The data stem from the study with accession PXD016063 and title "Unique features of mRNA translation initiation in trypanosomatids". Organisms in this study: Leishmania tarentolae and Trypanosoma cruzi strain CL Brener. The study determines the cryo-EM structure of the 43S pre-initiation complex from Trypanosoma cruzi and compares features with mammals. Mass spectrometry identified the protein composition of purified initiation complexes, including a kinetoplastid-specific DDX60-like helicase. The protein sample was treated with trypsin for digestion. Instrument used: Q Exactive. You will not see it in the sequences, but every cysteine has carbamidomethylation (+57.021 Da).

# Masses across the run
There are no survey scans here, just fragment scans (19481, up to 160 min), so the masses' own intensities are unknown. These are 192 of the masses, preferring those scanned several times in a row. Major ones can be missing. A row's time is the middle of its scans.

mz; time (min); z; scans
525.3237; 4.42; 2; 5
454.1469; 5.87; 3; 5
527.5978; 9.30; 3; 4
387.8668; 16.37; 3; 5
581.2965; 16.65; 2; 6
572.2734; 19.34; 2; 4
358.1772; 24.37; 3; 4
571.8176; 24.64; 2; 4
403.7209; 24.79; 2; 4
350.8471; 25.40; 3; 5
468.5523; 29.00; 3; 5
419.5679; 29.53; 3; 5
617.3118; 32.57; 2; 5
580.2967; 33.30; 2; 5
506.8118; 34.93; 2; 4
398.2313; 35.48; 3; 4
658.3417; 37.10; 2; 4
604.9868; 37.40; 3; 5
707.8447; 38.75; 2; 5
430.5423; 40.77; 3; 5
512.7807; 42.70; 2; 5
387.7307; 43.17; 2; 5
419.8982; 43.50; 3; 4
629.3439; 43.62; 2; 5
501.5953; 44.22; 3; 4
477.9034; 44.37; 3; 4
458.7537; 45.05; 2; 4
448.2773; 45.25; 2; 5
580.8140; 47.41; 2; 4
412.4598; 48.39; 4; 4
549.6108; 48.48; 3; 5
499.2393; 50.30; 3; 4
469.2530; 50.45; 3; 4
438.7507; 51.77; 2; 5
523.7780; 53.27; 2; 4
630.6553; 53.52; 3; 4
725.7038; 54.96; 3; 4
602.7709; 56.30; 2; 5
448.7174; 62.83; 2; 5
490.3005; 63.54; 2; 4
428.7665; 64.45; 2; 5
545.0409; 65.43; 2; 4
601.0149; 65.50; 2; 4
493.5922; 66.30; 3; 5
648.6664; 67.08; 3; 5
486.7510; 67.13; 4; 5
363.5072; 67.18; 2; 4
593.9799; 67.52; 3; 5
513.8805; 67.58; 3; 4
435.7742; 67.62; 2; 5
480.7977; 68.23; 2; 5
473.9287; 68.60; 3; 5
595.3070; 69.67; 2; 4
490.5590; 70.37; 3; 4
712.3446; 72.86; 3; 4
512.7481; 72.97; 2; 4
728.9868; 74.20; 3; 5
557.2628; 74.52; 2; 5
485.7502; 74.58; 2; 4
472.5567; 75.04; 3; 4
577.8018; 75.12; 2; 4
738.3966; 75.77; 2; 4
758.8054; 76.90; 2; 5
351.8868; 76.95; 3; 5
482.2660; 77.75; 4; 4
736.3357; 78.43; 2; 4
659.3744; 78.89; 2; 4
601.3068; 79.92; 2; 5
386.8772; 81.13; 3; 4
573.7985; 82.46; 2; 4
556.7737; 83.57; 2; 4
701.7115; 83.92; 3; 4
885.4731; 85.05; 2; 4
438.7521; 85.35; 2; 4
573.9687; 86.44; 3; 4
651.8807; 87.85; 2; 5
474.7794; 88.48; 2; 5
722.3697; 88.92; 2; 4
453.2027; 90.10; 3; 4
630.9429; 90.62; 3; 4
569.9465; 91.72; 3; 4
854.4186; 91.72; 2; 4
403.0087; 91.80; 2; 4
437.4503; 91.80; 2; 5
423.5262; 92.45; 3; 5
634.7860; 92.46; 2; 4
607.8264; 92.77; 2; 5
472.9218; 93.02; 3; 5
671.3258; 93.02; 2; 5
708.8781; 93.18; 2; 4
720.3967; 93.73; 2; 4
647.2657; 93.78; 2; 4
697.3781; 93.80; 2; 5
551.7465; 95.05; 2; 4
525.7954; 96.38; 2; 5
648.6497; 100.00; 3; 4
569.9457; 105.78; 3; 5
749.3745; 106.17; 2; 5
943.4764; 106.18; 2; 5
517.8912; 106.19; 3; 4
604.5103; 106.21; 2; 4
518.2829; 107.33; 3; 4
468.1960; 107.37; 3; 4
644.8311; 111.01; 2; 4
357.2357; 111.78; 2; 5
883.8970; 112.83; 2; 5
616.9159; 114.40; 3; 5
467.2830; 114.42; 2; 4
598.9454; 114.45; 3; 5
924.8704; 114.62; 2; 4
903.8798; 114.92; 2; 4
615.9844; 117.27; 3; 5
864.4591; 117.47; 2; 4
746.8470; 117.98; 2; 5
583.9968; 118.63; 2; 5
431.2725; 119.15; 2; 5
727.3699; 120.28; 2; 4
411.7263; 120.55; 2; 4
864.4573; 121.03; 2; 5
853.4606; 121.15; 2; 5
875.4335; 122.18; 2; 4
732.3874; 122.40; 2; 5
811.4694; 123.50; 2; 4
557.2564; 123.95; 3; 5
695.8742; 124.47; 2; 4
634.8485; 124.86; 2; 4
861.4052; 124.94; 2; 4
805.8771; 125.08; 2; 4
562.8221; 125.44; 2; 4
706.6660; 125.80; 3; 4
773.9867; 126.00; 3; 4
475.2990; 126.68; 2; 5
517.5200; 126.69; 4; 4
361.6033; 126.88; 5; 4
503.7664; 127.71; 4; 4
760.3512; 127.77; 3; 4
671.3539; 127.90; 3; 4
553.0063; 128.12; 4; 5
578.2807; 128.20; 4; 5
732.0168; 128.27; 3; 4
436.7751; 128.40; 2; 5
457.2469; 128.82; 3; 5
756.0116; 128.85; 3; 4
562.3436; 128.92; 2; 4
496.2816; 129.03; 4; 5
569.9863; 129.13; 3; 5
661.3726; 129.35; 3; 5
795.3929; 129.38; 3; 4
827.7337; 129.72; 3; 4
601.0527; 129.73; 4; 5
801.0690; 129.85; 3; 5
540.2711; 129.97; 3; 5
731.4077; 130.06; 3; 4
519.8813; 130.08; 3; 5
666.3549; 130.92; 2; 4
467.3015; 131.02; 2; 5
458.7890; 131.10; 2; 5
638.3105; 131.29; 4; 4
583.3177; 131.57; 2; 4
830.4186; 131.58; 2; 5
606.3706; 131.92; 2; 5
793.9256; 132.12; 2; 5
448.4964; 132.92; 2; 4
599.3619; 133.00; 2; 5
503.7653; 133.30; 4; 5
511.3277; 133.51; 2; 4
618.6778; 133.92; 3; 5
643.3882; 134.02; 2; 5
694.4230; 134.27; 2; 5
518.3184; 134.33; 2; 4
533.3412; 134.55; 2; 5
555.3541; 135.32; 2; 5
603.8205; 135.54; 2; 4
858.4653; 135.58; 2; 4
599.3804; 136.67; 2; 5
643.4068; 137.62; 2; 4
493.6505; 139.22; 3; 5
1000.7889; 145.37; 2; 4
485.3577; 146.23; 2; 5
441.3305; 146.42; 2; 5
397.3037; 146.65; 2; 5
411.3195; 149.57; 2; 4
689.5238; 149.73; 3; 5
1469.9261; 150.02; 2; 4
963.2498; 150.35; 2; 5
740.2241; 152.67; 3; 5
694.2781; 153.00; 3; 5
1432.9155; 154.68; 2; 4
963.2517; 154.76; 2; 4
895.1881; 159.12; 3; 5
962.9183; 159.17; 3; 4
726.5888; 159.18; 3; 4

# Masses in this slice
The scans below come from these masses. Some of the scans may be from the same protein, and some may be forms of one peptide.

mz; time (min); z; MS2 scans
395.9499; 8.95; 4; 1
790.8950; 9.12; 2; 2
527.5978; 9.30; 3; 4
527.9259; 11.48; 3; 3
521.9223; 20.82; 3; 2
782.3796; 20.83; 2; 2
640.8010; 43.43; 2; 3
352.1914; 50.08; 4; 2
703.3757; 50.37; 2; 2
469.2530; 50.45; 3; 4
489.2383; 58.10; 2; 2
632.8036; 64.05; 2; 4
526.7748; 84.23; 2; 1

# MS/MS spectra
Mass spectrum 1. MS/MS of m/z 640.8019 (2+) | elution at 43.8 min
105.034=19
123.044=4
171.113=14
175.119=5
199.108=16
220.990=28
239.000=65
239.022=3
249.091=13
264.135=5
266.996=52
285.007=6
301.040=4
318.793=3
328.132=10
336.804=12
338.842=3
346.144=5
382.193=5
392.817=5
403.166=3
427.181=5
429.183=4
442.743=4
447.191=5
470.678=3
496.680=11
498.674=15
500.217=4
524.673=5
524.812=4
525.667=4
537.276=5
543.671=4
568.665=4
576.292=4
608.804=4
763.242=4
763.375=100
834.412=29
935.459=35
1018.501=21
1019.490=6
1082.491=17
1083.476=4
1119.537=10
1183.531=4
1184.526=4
Suggested sequence: PTM(ox)TAPEQYAR (confidence 0.99)
Marked peaks: 171.113 = a2 | 175.119 = y1 | 199.108 = b2 | 249.091 = TM(ox) internal | 328.132 = b3-H2O | 346.144 = b3 | 382.193 = y6^2 | 429.183 = b4-H2O | 447.191 = b4 | 500.217 = b5-H2O | 537.276 = y4 | 608.804 = prec-CH4SO^2 | 763.375 = y6 | 834.412 = y7 | 935.459 = y8 | 1018.501 = y9-CH4SO | 1082.491 = y9 | 1119.537 = y10-CH4SO | 1183.531 = y10 | 1184.526 = y10 iso1

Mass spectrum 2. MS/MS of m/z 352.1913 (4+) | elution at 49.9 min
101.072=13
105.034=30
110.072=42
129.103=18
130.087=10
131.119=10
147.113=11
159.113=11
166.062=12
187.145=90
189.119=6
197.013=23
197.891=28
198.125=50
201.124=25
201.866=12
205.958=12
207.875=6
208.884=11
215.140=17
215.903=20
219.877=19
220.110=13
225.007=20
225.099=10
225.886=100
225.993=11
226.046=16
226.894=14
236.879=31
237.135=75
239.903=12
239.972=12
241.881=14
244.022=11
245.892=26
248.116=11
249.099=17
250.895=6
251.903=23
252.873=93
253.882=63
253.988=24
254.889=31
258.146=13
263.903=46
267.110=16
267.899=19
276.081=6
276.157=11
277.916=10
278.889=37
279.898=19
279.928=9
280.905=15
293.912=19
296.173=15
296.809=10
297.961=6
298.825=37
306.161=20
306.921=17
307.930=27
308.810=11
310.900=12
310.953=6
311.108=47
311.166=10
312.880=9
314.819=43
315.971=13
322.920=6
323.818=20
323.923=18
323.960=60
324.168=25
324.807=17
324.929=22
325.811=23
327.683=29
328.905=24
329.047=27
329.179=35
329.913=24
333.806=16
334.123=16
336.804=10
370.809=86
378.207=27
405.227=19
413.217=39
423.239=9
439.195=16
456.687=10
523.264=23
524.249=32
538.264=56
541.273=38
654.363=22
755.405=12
Suggested sequence: VHSVDLTLQHEK (confidence 0.99)
Marked peaks: 101.072 = imm(Q) | 110.072 = imm(H) | 129.103 = y1-H2O | 130.087 = y1-NH3 | 147.113 = y1 | 237.135 = b2 | 258.146 = y2-H2O | 276.157 = y2 | 296.173 = a3 | 306.161 = b3-H2O | 324.168 = b3 | 327.683 = y5^2 | 378.207 = y6^2 | 405.227 = b4-H2O | 413.217 = y3 | 423.239 = b4 | 439.195 = HSVD internal | 523.264 = y4-H2O | 524.249 = y4-NH3 | 538.264 = b5 | 541.273 = y4 | 654.363 = y5 | 755.405 = y6

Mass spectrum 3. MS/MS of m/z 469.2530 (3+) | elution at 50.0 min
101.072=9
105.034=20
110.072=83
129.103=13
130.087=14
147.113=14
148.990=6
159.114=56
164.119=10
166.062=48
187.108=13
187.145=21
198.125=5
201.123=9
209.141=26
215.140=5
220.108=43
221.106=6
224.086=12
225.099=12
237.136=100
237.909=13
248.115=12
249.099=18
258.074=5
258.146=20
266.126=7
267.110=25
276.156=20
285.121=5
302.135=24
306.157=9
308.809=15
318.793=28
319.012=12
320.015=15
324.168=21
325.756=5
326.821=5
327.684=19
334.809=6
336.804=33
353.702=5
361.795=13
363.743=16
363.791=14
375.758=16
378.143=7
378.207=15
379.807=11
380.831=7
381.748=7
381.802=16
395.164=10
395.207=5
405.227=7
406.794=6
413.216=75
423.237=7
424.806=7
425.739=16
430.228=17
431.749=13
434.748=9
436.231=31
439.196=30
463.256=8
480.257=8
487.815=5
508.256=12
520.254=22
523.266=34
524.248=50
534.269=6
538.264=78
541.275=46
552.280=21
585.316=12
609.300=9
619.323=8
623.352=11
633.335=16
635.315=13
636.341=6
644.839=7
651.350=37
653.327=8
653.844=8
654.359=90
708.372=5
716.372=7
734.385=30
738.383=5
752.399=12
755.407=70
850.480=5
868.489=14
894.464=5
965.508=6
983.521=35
The same neutral mass as scan 2, in a different charge state and at about the same time. The peaks in common include that scan's y1, y2, y3, y4, y5, y5^2, y6 and y6^2.
Suggested sequence: VHSVDLTLQHEK (confidence 0.99)
Marked peaks: 101.072 = imm(Q) | 110.072 = imm(H) | 129.103 = y1-H2O | 130.087 = y1-NH3 | 147.113 = y1 | 159.114 = SV-CO internal | 187.108 = SV internal | 187.145 = LT-CO internal | 209.141 = a2 | 215.140 = LT internal | 225.099 = HS internal | 237.136 = b2 | 249.099 = HE-H2O internal | 258.146 = y2-H2O | 266.126 = QH internal | 267.110 = HE internal | 276.156 = y2 | 302.135 = SVD internal | 306.157 = b3-H2O | 324.168 = b3 | 327.684 = y5^2 | 378.207 = y6^2 | 395.207 = y3-H2O | 405.227 = b4-H2O | 413.216 = y3 | 423.237 = b4 | 434.748 = y7^2 | 436.231 = y11^3 | 439.196 = HSVD internal | 463.256 = prec-H2O^3 | 480.257 = TLQH internal | 508.256 = LQHE internal | 520.254 = b5-H2O | 523.266 = y4-H2O | 524.248 = y4-NH3 | 538.264 = b5 | 541.275 = y4 | 585.316 = y10^2 | 623.352 = a6 | 633.335 = b6-H2O | 644.839 = y11-H2O^2 | 651.350 = b6 | 653.844 = y11^2 | 654.359 = y5 | 734.385 = b7-H2O | 738.383 = y6-NH3 | 752.399 = b7 | 755.407 = y6 | 850.480 = y7-H2O | 868.489 = y7 | 965.508 = y8-H2O | 983.521 = y8

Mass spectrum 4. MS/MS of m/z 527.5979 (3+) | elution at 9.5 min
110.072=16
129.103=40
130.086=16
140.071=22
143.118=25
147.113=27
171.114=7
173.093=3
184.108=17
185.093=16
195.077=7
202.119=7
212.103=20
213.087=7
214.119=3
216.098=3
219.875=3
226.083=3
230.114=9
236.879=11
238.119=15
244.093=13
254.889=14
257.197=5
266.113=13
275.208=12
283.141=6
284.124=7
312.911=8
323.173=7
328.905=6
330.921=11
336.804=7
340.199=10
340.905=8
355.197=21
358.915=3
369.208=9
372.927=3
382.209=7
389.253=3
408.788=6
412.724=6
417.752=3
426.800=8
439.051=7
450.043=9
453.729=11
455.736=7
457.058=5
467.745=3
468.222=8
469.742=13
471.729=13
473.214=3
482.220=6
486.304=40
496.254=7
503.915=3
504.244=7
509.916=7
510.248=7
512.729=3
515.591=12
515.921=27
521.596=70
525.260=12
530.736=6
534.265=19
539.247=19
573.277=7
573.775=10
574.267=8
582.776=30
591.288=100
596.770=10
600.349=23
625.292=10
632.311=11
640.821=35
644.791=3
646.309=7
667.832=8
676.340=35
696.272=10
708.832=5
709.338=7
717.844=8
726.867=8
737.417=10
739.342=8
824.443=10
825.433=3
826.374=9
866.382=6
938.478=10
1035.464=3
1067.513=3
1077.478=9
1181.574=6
Suggested sequence: QTAVNENSHNPNKK (confidence 0.99)
Marked peaks: 110.072 = imm(H) | 129.103 = y1-H2O | 130.086 = y1-NH3 | 143.118 = AV-CO internal | 147.113 = y1 | 171.114 = AV internal | 173.093 = TA internal | 202.119 = a2 | 212.103 = b2-H2O | 213.087 = b2-NH3 | 214.119 = VN internal | 216.098 = NE-CO internal | 226.083 = NE-H2O internal | 230.114 = b2 | 244.093 = NE internal | 257.197 = y2-H2O | 275.208 = y2 | 283.141 = b3-H2O | 284.124 = b3-NH3 | 340.199 = PNK internal | 369.208 = y6^2 | 382.209 = b4-H2O | 389.253 = y3 | 412.724 = y7^2 | 469.742 = y8^2 | 482.220 = b9-H2O^2 | 486.304 = y4 | 496.254 = b5-H2O | 521.596 = prec-H2O^3 | 525.260 = y9-H2O^2 | 534.265 = y9^2 | 539.247 = b10-H2O^2 | 582.776 = y10-NH3^2 | 591.288 = y10^2 | 596.770 = b11^2 | 600.349 = y5 | 625.292 = b6-H2O | 632.311 = y11-NH3^2 | 640.821 = y11^2 | 644.791 = b12-H2O^2 | 667.832 = y12-NH3^2 | 676.340 = y12^2 | 708.832 = b13-H2O^2 | 709.338 = b13-NH3^2 | 717.844 = b13^2 | 726.867 = y13^2 | 737.417 = y6 | 739.342 = b7-H2O | 824.443 = y7 | 826.374 = b8-H2O | 938.478 = y8 | 1067.513 = y9 | 1077.478 = b10-H2O | 1181.574 = y10

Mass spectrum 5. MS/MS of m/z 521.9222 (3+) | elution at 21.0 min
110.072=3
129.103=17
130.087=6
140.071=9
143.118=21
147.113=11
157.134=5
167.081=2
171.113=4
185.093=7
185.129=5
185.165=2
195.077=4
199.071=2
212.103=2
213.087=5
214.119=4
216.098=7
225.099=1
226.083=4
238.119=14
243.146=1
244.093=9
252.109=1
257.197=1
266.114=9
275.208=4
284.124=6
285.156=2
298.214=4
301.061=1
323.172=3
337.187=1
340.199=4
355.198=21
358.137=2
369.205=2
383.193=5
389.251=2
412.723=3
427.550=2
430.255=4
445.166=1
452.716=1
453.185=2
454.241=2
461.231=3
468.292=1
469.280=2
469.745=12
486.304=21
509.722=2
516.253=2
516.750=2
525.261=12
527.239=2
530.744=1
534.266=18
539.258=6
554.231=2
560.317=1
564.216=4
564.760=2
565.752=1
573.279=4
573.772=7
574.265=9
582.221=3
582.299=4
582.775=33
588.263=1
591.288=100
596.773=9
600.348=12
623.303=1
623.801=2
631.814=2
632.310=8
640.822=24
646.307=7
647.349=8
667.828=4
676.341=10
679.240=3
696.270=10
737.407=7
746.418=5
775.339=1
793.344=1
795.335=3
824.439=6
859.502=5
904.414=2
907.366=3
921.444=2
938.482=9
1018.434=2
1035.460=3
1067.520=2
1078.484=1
Relative to scan 4, this peptide measures about 17.03 Da lighter. Shared peaks include scan 4's y7^2, y8, y8^2, y9, y9^2, y10^2, y11^2 and y12^2. Shifted by that mass, divided by the ion's charge: scan 4's b2 to 213.087, b11^2 to 588.263.
Suggested sequence: (pyro)-QTAVNENSHNPNKK (confidence 0.99)
Marked peaks: 110.072 = imm(H) | 129.103 = y1-H2O | 130.087 = y1-NH3 | 143.118 = AV-CO internal | 147.113 = y1 | 171.113 = AV internal | 185.093 = a2 | 195.077 = b2-H2O | 212.103 = NP internal | 213.087 = b2 | 214.119 = VN internal | 216.098 = NE-CO internal | 225.099 = SH internal | 226.083 = NE-H2O internal | 243.146 = NK internal | 244.093 = NE internal | 252.109 = HN internal | 257.197 = y2-H2O | 266.114 = b3-H2O | 275.208 = y2 | 284.124 = b3 | 285.156 = AVN internal | 340.199 = PNK internal | 355.198 = a4 | 358.137 = NEN internal | 369.205 = y6^2 | 383.193 = b4 | 389.251 = y3 | 412.723 = y7^2 | 427.550 = y11^3 | 445.166 = NENS internal | 453.185 = NSHN internal | 454.241 = NPNK internal | 461.231 = y8-NH3^2 | 468.292 = y4-H2O | 469.280 = y4-NH3 | 469.745 = y8^2 | 486.304 = y4 | 516.253 = prec-NH3^3 | 525.261 = y9-H2O^2 | 534.266 = y9^2 | 582.775 = y10-NH3^2 | 588.263 = b11^2 | 591.288 = y10^2 | 600.348 = y5 | 631.814 = y11-H2O^2 | 632.310 = y11-NH3^2 | 640.822 = y11^2 | 667.828 = y12-NH3^2 | 676.341 = y12^2 | 737.407 = y6 | 824.439 = y7 | 938.482 = y8 | 1067.520 = y9

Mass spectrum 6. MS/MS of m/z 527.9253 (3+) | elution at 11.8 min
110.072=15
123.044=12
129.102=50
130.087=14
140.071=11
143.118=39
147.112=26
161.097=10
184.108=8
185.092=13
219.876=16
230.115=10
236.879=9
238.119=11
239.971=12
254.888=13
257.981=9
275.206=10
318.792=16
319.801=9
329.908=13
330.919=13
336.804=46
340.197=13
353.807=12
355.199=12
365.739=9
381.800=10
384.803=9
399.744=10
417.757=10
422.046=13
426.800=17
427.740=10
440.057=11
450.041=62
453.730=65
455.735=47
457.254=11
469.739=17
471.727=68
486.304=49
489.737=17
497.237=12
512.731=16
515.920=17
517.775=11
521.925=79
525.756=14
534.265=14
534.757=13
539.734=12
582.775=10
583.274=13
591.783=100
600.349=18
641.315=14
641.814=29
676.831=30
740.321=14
Compared with scan 4, the neutral mass is about 0.98 Da heavier. The peaks in common include scan 4's b2, y1, y2, y4, y5, y8^2 and y9^2. Shifted by that mass, divided by the ion's charge: that scan's y10^2 to 591.783, y11^2 to 641.315, y12^2 to 676.831.
Suggested sequence: QTAVN(deam)ENSHNPNKK (confidence 0.75); or QTAVNEN(deam)SHNPNKK (confidence 0.20)
Same sequence; the site is what is uncertain.
Marked peaks (first sequence): 110.072 = imm(H) | 129.102 = y1-H2O | 130.087 = y1-NH3 | 147.112 = y1 | 230.115 = b2 | 275.206 = y2 | 340.197 = PNK internal | 469.739 = y8^2 | 486.304 = y4 | 497.237 = b5-H2O | 521.925 = prec-H2O^3 | 525.756 = y9-NH3^2 | 534.265 = y9^2 | 539.734 = b10-H2O^2 | 582.775 = y10-H2O^2 | 583.274 = y10-NH3^2 | 591.783 = y10^2 | 600.349 = y5 | 641.315 = y11^2 | 676.831 = y12^2 | 740.321 = b7-H2O

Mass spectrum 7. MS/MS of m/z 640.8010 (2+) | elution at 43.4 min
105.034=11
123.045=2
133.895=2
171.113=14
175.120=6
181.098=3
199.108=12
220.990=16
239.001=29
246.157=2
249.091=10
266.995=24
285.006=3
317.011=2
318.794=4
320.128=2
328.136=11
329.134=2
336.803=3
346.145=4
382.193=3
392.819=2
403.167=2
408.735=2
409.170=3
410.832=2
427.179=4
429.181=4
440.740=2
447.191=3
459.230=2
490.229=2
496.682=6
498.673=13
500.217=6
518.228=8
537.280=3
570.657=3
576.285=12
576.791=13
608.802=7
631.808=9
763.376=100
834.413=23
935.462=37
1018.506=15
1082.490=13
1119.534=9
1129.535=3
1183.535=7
Same precursor as scan 1 and at about the same time. The peaks in common include that scan's y1, y4, y6, y6^2, y7, y8, y9 and y10.
Suggested sequence: PTM(ox)TAPEQYAR (confidence 0.99)
Marked peaks: 171.113 = a2 | 175.120 = y1 | 181.098 = b2-H2O | 199.108 = b2 | 246.157 = y2 | 249.091 = TM(ox) internal | 320.128 = M(ox)TA internal | 328.136 = b3-H2O | 346.145 = b3 | 382.193 = y6^2 | 429.181 = b4-H2O | 447.191 = b4 | 459.230 = y8-H2O^2 | 500.217 = b5-H2O | 518.228 = b5 | 537.280 = y4 | 608.802 = prec-CH4SO^2 | 763.376 = y6 | 834.413 = y7 | 935.462 = y8 | 1082.490 = y9 | 1183.535 = y10

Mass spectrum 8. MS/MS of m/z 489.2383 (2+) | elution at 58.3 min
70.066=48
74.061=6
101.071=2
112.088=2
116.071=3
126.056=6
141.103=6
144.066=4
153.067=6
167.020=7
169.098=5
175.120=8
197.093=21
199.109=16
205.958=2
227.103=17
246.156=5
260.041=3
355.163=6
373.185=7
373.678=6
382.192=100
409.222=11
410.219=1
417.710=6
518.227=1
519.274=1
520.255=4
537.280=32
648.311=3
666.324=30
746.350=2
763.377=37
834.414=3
Compared with scan 7, the neutral mass is about 303.13 Da lighter. Shared peaks include scan 7's y1, y2, y4, y6, y6^2 and y7. Moved by the same mass: that scan's b4 to 144.066 (b1 here).
Suggested sequence: (ac)-TAPEQYAR (confidence 0.99)
Marked peaks: 70.066 = imm(P) | 74.061 = imm(T) | 101.071 = imm(Q) | 112.088 = imm(R-NH3) | 116.071 = a1 | 141.103 = AP-CO internal | 144.066 = b1 | 169.098 = AP internal | 175.120 = y1 | 197.093 = b2-H2O | 199.109 = PE-CO internal | 227.103 = PE internal | 246.156 = y2 | 355.163 = PEQ internal | 373.185 = y6-H2O^2 | 373.678 = y6-NH3^2 | 382.192 = y6^2 | 409.222 = y3 | 417.710 = y7^2 | 518.227 = PEQY internal | 520.255 = y4-NH3 | 537.280 = y4 | 648.311 = y5-H2O | 666.324 = y5 | 746.350 = y6-NH3 | 763.377 = y6 | 834.414 = y7

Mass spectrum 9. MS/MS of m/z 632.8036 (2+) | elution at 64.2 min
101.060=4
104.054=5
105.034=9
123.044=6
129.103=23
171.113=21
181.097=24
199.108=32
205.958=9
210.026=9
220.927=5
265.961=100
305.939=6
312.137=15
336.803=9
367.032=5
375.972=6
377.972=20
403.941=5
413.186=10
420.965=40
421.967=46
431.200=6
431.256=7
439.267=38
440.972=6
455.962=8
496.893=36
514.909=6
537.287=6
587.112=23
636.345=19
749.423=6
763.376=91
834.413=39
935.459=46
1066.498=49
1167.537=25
Relative to scan 7, this peptide measures about 15.99 Da lighter. Shared peaks include scan 7's b2, y4, y6, y7 and y8. Shifted by that mass: scan 7's b4 to 431.200, y9 to 1066.498, y10 to 1167.537.
Suggested sequence: PTMTAPEQYAR (confidence 0.99)
Marked peaks: 104.054 = imm(M) | 171.113 = a2 | 181.097 = b2-H2O | 199.108 = b2 | 312.137 = b3-H2O | 413.186 = b4-H2O | 431.200 = b4 | 537.287 = y4 | 763.376 = y6 | 834.413 = y7 | 935.459 = y8 | 1066.498 = y9 | 1167.537 = y10

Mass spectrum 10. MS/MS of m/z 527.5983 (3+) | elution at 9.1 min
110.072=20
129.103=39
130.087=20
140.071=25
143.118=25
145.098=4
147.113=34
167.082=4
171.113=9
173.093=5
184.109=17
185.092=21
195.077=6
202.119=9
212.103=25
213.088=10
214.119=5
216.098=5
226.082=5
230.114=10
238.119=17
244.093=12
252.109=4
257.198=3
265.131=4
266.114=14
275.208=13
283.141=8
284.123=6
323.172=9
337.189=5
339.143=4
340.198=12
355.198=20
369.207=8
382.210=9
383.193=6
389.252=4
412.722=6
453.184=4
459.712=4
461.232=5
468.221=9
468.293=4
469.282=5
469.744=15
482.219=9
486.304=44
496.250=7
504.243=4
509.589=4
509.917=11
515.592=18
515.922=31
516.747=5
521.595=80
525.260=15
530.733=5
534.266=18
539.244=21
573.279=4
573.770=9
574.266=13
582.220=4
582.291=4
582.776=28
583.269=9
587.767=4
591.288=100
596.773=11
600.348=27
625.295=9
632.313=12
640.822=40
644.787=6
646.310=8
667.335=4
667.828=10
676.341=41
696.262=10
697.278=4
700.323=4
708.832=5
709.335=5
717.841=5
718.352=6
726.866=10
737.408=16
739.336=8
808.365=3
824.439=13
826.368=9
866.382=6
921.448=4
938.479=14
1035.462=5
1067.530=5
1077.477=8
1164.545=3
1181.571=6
Same precursor as scan 4 and at about the same time. Shared peaks include scan 4's y8^2, y9, y9^2, y10, y10^2, y11^2, y12^2 and y13^2.
Suggested sequence: QTAVNENSHNPNKK (confidence 0.99)
Marked peaks: 110.072 = imm(H) | 129.103 = y1-H2O | 130.087 = y1-NH3 | 143.118 = AV-CO internal | 145.098 = TA-CO internal | 147.113 = y1 | 171.113 = AV internal | 173.093 = TA internal | 202.119 = a2 | 212.103 = b2-H2O | 213.088 = b2-NH3 | 214.119 = VN internal | 216.098 = NE-CO internal | 226.082 = NE-H2O internal | 230.114 = b2 | 244.093 = NE internal | 252.109 = HN internal | 257.198 = y2-H2O | 275.208 = y2 | 283.141 = b3-H2O | 284.123 = b3-NH3 | 339.143 = NSH internal | 340.198 = PNK internal | 369.207 = y6^2 | 382.210 = b4-H2O | 383.193 = b4-NH3 | 389.252 = y3 | 412.722 = y7^2 | 453.184 = NSHN internal | 461.232 = y8-NH3^2 | 468.293 = y4-H2O | 469.282 = y4-NH3 | 469.744 = y8^2 | 482.219 = b9-H2O^2 | 486.304 = y4 | 496.250 = b5-H2O | 521.595 = prec-H2O^3 | 525.260 = y9-H2O^2 | 534.266 = y9^2 | 539.244 = b10-H2O^2 | 582.776 = y10-NH3^2 | 587.767 = b11-H2O^2 | 591.288 = y10^2 | 596.773 = b11^2 | 600.348 = y5 | 625.295 = b6-H2O | 632.313 = y11-NH3^2 | 640.822 = y11^2 | 644.787 = b12-H2O^2 | 667.335 = y12-H2O^2 | 667.828 = y12-NH3^2 | 676.341 = y12^2 | 708.832 = b13-H2O^2 | 709.335 = b13-H2O^2 iso1 | 717.841 = b13^2 | 718.352 = y13-NH3^2 | 726.866 = y13^2 | 737.408 = y6 | 739.336 = b7-H2O | 824.439 = y7 | 826.368 = b8-H2O | 921.448 = y8-NH3 | 938.479 = y8 | 1067.530 = y9 | 1077.477 = b10-H2O | 1164.545 = y10-NH3 | 1181.571 = y10

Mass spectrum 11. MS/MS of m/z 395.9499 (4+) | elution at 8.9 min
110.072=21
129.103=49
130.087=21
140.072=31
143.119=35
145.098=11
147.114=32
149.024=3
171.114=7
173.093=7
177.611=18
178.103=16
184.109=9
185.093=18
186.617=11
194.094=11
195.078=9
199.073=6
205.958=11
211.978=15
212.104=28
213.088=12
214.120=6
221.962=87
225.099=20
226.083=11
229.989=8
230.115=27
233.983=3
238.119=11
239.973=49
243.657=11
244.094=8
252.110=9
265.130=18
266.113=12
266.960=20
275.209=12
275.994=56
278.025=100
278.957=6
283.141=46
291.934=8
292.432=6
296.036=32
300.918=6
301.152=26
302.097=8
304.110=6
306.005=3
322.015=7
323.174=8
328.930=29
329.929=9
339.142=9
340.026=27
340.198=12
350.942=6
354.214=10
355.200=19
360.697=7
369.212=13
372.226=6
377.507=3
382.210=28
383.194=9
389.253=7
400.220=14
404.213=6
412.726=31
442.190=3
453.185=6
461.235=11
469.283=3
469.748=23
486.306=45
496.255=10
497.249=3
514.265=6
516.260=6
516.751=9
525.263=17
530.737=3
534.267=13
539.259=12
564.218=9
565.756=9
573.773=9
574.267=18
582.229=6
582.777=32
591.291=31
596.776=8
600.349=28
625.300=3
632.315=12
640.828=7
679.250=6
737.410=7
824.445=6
The same neutral mass as scan 4, in a different charge state. The peaks in common include scan 4's y6, y6^2, y7, y7^2, y8^2, y9^2, y10^2 and y11^2.
Suggested sequence: QTAVNENSHNPNKK (confidence 0.99)
Marked peaks: 110.072 = imm(H) | 129.103 = y1-H2O | 130.087 = y1-NH3 | 147.114 = y1 | 186.617 = y3-NH3^2 | 212.104 = b2-H2O | 213.088 = b2-NH3 | 230.115 = b2 | 243.657 = y4^2 | 275.209 = y2 | 283.141 = b3-H2O | 301.152 = b3 | 339.142 = NSH internal | 340.198 = PNK internal | 360.697 = y6-NH3^2 | 369.212 = y6^2 | 372.226 = y3-NH3 | 382.210 = b4-H2O | 383.194 = b4-NH3 | 389.253 = y3 | 400.220 = b4 | 404.213 = y7-NH3^2 | 412.726 = y7^2 | 453.185 = NSHN internal | 461.235 = y8-NH3^2 | 469.283 = y4-NH3 | 469.748 = y8^2 | 486.306 = y4 | 496.255 = b5-H2O | 514.265 = b5 | 525.263 = y9-H2O^2 | 534.267 = y9^2 | 582.777 = y10-NH3^2 | 591.291 = y10^2 | 596.776 = b11^2 | 600.349 = y5 | 625.300 = b6-H2O | 632.315 = y11-NH3^2 | 640.828 = y11^2 | 737.410 = y6 | 824.445 = y7

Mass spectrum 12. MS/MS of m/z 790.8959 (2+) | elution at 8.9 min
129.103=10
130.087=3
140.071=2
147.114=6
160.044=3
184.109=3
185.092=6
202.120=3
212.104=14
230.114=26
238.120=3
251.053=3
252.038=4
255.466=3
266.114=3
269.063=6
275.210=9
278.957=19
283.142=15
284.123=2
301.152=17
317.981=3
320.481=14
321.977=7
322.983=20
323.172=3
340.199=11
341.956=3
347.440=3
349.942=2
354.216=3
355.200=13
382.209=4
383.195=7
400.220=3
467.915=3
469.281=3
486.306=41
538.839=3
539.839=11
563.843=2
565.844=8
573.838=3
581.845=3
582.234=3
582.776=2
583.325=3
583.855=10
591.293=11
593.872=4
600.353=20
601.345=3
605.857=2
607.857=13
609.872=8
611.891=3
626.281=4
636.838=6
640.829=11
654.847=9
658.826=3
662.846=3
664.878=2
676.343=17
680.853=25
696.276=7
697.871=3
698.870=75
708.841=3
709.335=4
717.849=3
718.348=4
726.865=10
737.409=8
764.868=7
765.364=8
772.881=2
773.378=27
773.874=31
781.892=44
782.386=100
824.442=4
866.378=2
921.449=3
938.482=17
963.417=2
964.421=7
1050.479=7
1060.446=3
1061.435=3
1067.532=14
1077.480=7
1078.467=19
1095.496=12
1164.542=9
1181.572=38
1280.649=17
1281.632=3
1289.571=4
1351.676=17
Same neutral mass as scan 10, in a different charge state and at about the same time. The peaks in common include scan 10's y7, y8, y9, y10, y10^2, y11^2, y12^2 and y13^2.
Suggested sequence: QTAVNENSHNPNKK (confidence 0.99)
Marked peaks: 129.103 = y1-H2O | 130.087 = y1-NH3 | 147.114 = y1 | 202.120 = a2 | 212.104 = b2-H2O | 230.114 = b2 | 275.210 = y2 | 283.142 = b3-H2O | 284.123 = b3-NH3 | 301.152 = b3 | 340.199 = PNK internal | 382.209 = b4-H2O | 383.195 = b4-NH3 | 400.220 = b4 | 469.281 = y4-NH3 | 486.306 = y4 | 582.776 = y10-NH3^2 | 583.325 = y5-NH3 | 591.293 = y10^2 | 600.353 = y5 | 626.281 = b6-NH3 | 640.829 = y11^2 | 676.343 = y12^2 | 708.841 = b13-H2O^2 | 709.335 = b13-NH3^2 | 717.849 = b13^2 | 718.348 = y13-NH3^2 | 726.865 = y13^2 | 737.409 = y6 | 781.892 = prec-H2O^2 | 782.386 = prec-NH3^2 | 824.442 = y7 | 921.449 = y8-NH3 | 938.482 = y8 | 963.417 = b9-H2O | 964.421 = b9-NH3 | 1067.532 = y9 | 1077.480 = b10-H2O | 1078.467 = b10-NH3 | 1095.496 = b10 | 1164.542 = y10-NH3 | 1181.572 = y10 | 1280.649 = y11 | 1289.571 = b12-NH3 | 1351.676 = y12

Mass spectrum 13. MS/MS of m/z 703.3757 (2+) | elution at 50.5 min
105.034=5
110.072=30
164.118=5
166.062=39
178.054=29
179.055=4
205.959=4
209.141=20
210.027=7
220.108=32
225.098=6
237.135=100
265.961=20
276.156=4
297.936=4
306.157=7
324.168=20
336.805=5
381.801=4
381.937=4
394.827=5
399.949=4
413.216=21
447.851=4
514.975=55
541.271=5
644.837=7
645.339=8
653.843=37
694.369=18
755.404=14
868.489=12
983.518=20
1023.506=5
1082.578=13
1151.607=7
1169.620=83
The same neutral mass as scan 3, at another charge. The peaks in common include that scan's b3, y2, y3, y4, y6, y7, y8 and y11^2.
Suggested sequence: VHSVDLTLQHEK (confidence 0.99)
Marked peaks: 110.072 = imm(H) | 209.141 = a2 | 225.098 = HS internal | 237.135 = b2 | 276.156 = y2 | 306.157 = b3-H2O | 324.168 = b3 | 413.216 = y3 | 541.271 = y4 | 644.837 = y11-H2O^2 | 645.339 = y11-H2O^2 iso1 | 653.843 = y11^2 | 694.369 = prec-H2O^2 | 755.404 = y6 | 868.489 = y7 | 983.518 = y8 | 1082.578 = y9 | 1151.607 = y10-H2O | 1169.620 = y10

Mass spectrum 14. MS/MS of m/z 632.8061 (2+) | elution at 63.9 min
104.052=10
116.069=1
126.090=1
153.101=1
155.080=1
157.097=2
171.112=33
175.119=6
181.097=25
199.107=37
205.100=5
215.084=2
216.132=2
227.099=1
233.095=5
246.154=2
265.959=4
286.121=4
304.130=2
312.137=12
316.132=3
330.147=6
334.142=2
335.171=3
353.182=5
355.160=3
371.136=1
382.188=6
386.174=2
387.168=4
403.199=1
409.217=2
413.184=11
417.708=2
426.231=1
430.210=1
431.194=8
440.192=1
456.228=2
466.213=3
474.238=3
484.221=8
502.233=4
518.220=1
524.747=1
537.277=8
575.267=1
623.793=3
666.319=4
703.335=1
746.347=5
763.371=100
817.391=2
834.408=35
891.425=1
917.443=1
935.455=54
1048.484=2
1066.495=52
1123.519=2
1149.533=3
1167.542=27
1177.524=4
Same precursor as scan 9 and at about the same time. Recurring here: scan 9's b2, b4, y4, y6, y7, y8, y9 and y10.
Suggested sequence: PTMTAPEQYAR (confidence 0.99)
Marked peaks: 104.052 = imm(M) | 171.112 = a2 | 175.119 = y1 | 181.097 = b2-H2O | 199.107 = b2 | 205.100 = TM-CO internal | 215.084 = TM-H2O internal | 233.095 = TM internal | 246.154 = y2 | 286.121 = MTA-H2O internal | 304.130 = MTA internal | 312.137 = b3-H2O | 316.132 = TMT-H2O internal | 330.147 = b3 | 334.142 = TMT internal | 355.160 = PEQ internal | 382.188 = y6^2 | 403.199 = a4 | 409.217 = y3 | 413.184 = b4-H2O | 417.708 = y7^2 | 431.194 = b4 | 474.238 = a5 | 484.221 = b5-H2O | 502.233 = b5 | 518.220 = PEQY internal | 524.747 = y9-H2O^2 | 537.277 = y4 | 575.267 = y10-H2O^2 | 623.793 = prec-H2O^2 | 666.319 = y5 | 746.347 = y6-NH3 | 763.371 = y6 | 834.408 = y7 | 917.443 = y8-H2O | 935.455 = y8 | 1048.484 = y9-H2O | 1066.495 = y9 | 1149.533 = y10-H2O | 1167.542 = y10

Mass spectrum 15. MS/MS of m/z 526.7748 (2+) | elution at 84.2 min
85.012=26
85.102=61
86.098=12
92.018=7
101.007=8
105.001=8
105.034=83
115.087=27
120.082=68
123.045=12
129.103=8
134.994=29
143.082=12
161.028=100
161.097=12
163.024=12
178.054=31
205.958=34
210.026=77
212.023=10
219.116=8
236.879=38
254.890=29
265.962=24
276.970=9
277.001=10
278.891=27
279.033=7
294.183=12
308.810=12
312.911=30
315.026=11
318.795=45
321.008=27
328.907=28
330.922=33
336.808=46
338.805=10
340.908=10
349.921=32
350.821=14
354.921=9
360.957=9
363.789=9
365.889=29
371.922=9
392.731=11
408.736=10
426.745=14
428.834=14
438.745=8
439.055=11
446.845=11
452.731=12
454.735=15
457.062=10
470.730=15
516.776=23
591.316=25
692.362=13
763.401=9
Suggested sequence: AAFATPAEFK (confidence 0.90)
Marked peaks: 115.087 = a2 | 120.082 = imm(F) | 129.103 = y1-H2O | 143.082 = b2 | 294.183 = y2 | 591.316 = y5 | 692.362 = y6 | 763.401 = y7

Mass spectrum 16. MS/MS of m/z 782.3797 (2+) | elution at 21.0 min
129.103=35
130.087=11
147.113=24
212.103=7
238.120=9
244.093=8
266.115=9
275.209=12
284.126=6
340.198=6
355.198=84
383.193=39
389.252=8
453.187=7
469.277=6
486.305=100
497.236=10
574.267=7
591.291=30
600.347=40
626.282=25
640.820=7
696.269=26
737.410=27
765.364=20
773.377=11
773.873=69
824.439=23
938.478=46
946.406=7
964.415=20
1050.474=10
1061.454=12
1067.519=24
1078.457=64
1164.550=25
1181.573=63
The same neutral mass as scan 5, in a different charge state and at about the same time. The peaks in common include that scan's y4, y5, y6, y7, y8, y9, y10^2 and y11^2.
Suggested sequence: (pyro)-QTAVNENSHNPNKK (confidence 0.99)
Marked peaks: 129.103 = y1-H2O | 130.087 = y1-NH3 | 147.113 = y1 | 212.103 = NP internal | 244.093 = NE internal | 266.115 = b3-H2O | 275.209 = y2 | 284.126 = b3 | 340.198 = PNK internal | 355.198 = a4 | 383.193 = b4 | 389.252 = y3 | 453.187 = NSHN internal | 469.277 = y4-NH3 | 486.305 = y4 | 497.236 = b5 | 591.291 = y10^2 | 600.347 = y5 | 626.282 = b6 | 640.820 = y11^2 | 737.410 = y6 | 773.377 = prec-H2O^2 | 773.873 = prec-NH3^2 | 824.439 = y7 | 938.478 = y8 | 946.406 = b9-H2O | 964.415 = b9 | 1067.519 = y9 | 1078.457 = b10 | 1164.550 = y10-NH3 | 1181.573 = y10

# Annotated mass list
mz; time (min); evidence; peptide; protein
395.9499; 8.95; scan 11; QTAVNENSHNPNKK; 40S ribosomal protein S11, putative (Q4D4L4)
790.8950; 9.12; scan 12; QTAVNENSHNPNKK; 40S ribosomal protein S11, putative (Q4D4L4)
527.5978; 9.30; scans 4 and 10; QTAVNENSHNPNKK; 40S ribosomal protein S11, putative (Q4D4L4)
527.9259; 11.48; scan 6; QTAVN(deam)ENSHNPNKK (site uncertain); 40S ribosomal protein S11, putative (Q4D4L4)
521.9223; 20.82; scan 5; (pyro)-QTAVNENSHNPNKK; 40S ribosomal protein S11, putative (Q4D4L4)
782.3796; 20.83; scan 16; (pyro)-QTAVNENSHNPNKK; 40S ribosomal protein S11, putative (Q4D4L4)
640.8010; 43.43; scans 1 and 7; PTM(ox)TAPEQYAR; 40S ribosomal protein S11, putative (Q4D4L4)
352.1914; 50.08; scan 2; VHSVDLTLQHEK; 40S ribosomal protein S11, putative (Q4D4L4)
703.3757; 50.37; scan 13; VHSVDLTLQHEK; 40S ribosomal protein S11, putative (Q4D4L4)
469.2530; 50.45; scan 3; VHSVDLTLQHEK; 40S ribosomal protein S11, putative (Q4D4L4)
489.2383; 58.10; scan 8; (ac)-TAPEQYAR; 40S ribosomal protein S11, putative (Q4D4L4)
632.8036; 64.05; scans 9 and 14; PTMTAPEQYAR; 40S ribosomal protein S11, putative (Q4D4L4)
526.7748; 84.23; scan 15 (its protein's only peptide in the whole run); AAFATPAEFK; Ribosome production factor 2 homolog (Q4CXV2) (rests on one peptide)

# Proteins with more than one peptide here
- Scans 1, 2, 3, 4, 5, 6, 7, 8, 9, 10, 11, 12, 13, 14 and 16: 4 peptides of 40S ribosomal protein S11, putative (Tc00.1047053507837.50, Q4D4L4, Trypanosoma cruzi). These scans cover residues 2-24 and 29-42 of its 176 residues.